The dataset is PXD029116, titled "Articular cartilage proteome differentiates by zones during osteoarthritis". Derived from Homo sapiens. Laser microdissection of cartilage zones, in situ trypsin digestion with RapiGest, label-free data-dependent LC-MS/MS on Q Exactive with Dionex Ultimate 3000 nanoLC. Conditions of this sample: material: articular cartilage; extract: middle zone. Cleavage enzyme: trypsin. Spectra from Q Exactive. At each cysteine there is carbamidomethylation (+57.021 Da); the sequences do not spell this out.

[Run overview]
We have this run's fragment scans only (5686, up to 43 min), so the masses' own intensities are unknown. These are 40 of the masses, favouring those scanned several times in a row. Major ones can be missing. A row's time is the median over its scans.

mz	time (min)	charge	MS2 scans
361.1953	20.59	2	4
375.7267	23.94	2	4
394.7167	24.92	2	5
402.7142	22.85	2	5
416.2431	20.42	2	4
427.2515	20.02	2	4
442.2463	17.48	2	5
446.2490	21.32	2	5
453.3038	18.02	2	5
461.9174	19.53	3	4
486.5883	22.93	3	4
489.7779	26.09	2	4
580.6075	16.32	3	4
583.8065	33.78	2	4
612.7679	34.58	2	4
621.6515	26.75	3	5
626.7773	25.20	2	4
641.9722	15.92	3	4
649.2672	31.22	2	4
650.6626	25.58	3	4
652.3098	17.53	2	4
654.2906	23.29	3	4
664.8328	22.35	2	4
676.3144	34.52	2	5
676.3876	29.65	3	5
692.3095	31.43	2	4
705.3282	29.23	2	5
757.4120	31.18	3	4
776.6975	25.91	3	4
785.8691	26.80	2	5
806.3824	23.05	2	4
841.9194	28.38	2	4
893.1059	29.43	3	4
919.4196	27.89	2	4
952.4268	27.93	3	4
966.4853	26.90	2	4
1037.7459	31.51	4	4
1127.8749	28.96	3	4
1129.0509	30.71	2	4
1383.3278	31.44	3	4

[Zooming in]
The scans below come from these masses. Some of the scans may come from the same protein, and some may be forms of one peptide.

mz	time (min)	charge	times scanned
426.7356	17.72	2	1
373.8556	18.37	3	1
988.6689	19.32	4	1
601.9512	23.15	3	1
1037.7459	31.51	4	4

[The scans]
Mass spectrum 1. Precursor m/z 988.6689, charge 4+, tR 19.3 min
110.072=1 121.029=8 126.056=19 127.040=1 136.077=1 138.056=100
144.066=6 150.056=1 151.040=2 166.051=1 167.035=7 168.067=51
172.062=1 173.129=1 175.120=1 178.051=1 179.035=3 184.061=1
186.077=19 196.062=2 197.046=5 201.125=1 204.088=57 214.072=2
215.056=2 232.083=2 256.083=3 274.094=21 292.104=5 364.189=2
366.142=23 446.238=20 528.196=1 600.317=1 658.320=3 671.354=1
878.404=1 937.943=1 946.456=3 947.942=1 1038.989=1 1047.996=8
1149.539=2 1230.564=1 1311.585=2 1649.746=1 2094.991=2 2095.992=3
Fragment ions: 175.120 = y1, 446.238 = y4, 658.320 = y6, 878.404 = y8, 201.125 = b2, 364.189 = b3, 600.317 = b5, 671.354 = b6, 173.129 = a2, 138.056 = HexNAc fragment oxonium, 144.066 = HexNAc fragment oxonium, 168.067 = HexNAc-2H2O oxonium, 186.077 = HexNAc-H2O oxonium, 204.088 = HexNAc oxonium, 274.094 = NeuAc-H2O oxonium, 292.104 = NeuAc oxonium, 366.142 = HexHexNAc oxonium, 528.196 = Hex2HexNAc oxonium, 946.456 = Y0(2+), 1047.996 = Y1(2+), 1149.539 = Y2(2+), 1230.564 = Y3(2+), 1311.585 = Y4(2+), 2094.991 = Y1, 110.072 = H immonium, 136.077 = Y immonium, 2095.992 = Y1 isotope
Best hit: TVYVHANQTGYPDPSSR, glycosylated (about 2060 Da of glycan, composition uncertain)
Estimated confidence: strong
Source protein: Aggrecan core protein (ACAN, P16112)

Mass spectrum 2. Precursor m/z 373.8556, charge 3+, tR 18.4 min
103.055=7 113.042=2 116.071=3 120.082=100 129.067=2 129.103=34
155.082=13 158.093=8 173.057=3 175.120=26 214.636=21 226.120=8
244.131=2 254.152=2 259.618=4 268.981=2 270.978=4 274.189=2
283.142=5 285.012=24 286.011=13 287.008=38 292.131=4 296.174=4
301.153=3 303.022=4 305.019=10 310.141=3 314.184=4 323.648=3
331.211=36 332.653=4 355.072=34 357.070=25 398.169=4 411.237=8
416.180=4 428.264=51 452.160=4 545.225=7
Fragment ions: 175.120 = y1, 274.189 = y2, 331.211 = y3, 428.264 = y4, 214.636 = y4(2+), 173.057 = b2, 301.153 = b3, 416.180 = b4, 545.225 = b5, 158.093 = y1-NH3, 314.184 = y3-NH3, 411.237 = y4-NH3, 283.142 = b3-H2O, 398.169 = b4-H2O, 155.082 = int. PG, 244.131 = int. DK, 254.152 = int. PGV, 120.082 = F immonium
Best hit: GDKDEFPGVR
Estimated confidence: very strong
Source protein: Aggrecan core protein (ACAN, P16112)

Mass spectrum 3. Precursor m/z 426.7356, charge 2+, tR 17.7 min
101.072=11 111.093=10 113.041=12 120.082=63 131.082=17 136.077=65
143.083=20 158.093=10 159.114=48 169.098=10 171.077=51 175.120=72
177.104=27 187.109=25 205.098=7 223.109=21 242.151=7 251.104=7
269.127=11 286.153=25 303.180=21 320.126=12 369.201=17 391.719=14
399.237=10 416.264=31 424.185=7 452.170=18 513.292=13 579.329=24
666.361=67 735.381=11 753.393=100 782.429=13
Fragment ions: 175.120 = y1, 303.180 = y2, 416.264 = y3, 579.329 = y4, 666.361 = y5, 753.393 = y6, 187.109 = b2, 158.093 = y1-NH3, 286.153 = y2-NH3, 399.237 = y3-NH3, 735.381 = y6-H2O, 169.098 = b2-H2O, 159.114 = a2, 223.109 = int. SY-CO, 242.151 = int. LQ, 251.104 = int. SY, 101.072 = Q immonium, 136.077 = Y immonium
Best hit: VSSYLQR
Estimated confidence: very strong
Source protein: Matrilin-3 (MATN3, O15232)

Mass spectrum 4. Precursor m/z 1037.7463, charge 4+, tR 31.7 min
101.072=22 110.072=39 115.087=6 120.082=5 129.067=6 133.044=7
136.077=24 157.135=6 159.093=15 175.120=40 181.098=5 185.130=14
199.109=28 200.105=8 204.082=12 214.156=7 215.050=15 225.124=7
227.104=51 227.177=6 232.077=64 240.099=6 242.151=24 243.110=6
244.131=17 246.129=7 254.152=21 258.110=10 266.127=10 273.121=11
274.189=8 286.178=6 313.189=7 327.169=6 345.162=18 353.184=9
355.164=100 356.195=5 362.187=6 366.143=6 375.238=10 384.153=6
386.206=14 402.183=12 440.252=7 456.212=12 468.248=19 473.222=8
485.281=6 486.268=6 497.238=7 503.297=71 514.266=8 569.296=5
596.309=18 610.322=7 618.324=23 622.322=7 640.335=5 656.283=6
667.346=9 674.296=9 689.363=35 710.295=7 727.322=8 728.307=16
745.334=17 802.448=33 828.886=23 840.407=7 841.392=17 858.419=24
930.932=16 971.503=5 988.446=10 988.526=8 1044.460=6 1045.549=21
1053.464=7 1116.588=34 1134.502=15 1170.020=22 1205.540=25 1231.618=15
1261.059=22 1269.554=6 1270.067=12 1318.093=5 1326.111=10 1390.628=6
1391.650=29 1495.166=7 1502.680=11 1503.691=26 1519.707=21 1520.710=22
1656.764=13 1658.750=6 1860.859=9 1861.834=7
Fragment ions: 175.120 = y1, 274.189 = y2, 375.238 = y3, 503.297 = y4, 618.324 = y5, 689.363 = y6, 802.448 = y7, 988.526 = y8, 1045.549 = y9, 1116.588 = y10, 1231.618 = y11, 1391.650 = y12, 1519.707 = y13, 1656.764 = y14, 828.886 = y14(2+), 1860.859 = y16, 930.932 = y16(2+), 988.446 = y17(2+), 1134.502 = y19(2+), 1170.020 = y20(2+), 1205.540 = y21(2+), 1326.111 = y23(2+), 232.077 = b2, 345.162 = b3, 473.222 = b4, 674.296 = b6, 745.334 = b7, 858.419 = b8, 971.503 = b9, 485.281 = y4-H2O, 486.268 = y4-NH3, 1502.680 = y13-NH3, 1044.460 = y18-NH3(2+), 1261.059 = y22-NH3(2+), 656.283 = b6-H2O, 727.322 = b7-H2O, 728.307 = b7-NH3, 840.407 = b8-H2O, 841.392 = b8-NH3, 204.082 = a2, 129.067 = int. AG, 157.135 = int. AI-CO, 181.098 = int. TP-H2O, 185.130 = int. AI, 199.109 = int. TP, 200.105 = int. QA, 214.156 = int. LQ-CO, 227.104 = int. PE, 227.177 = int. II, 240.099 = int. EQ-H2O, 242.151 = int. LQ, 243.110 = int. QN, 258.110 = int. EQ, 266.127 = int. HQ, 273.121 = int. NSA, 286.178 = int. IAT, 313.189 = int. LQA, 355.164 = int. PEQ, 356.195 = int. LQN, 386.206 = int. NSAI, 402.183 = int. CLQ, 456.212 = int. TPEQ, 468.248 = int. PEQL, 596.309 = int. PEQLQ, 667.346 = int. PEQLQA, 101.072 = Q immonium, 110.072 = H immonium, 120.082 = F immonium, 133.044 = C(cam) immonium, 136.077 = Y immonium, 159.093 = W immonium, 1520.710 = y13 isotope
Best hit: ACLQNSAIIATPEQLQAAYEDGFHQCDAGWLADQTVR
Estimated confidence: very strong
Source protein: Aggrecan core protein (ACAN, P16112)

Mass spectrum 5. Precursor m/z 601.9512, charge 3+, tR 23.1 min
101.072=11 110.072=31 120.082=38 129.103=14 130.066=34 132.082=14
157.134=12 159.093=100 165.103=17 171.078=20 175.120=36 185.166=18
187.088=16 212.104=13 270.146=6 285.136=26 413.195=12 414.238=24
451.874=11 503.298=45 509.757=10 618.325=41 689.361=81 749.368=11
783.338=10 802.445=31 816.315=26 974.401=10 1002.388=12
Relative to scan 4, this peptide measures about 2344.12 Da lighter. Shared peaks include that scan's y1, y4, y5, y6 and y7.
Fragment ions: 175.120 = y1, 503.298 = y4, 618.325 = y5, 689.361 = y6, 802.445 = y7, 285.136 = b2, 413.195 = b3, 816.315 = b7, 1002.388 = b8, 974.401 = a8, 101.072 = Q immonium, 110.072 = H immonium, 120.082 = F immonium, 159.093 = W immonium
Best hit: FHQCDAGWLADQTVR
Estimated confidence: very strong
Source protein: Aggrecan core protein (ACAN, P16112)

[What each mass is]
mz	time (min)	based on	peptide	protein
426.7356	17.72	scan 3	VSSYLQR	MATN3
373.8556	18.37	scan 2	GDKDEFPGVR	ACAN
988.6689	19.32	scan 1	TVYVHANQTGYPDPSSR carrying about 2060 Da of N-glycan of unsettled composition	ACAN
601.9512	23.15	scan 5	FHQCDAGWLADQTVR	ACAN
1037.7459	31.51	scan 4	ACLQNSAIIATPEQLQAAYEDGFHQCDAGWLADQTVR	ACAN

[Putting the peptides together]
- Scans 1, 2, 4 and 5: 4 peptides of Aggrecan core protein (ACAN, P16112). These scans cover residues 174-210, 222-231 and 327-343 of its 2530 residues.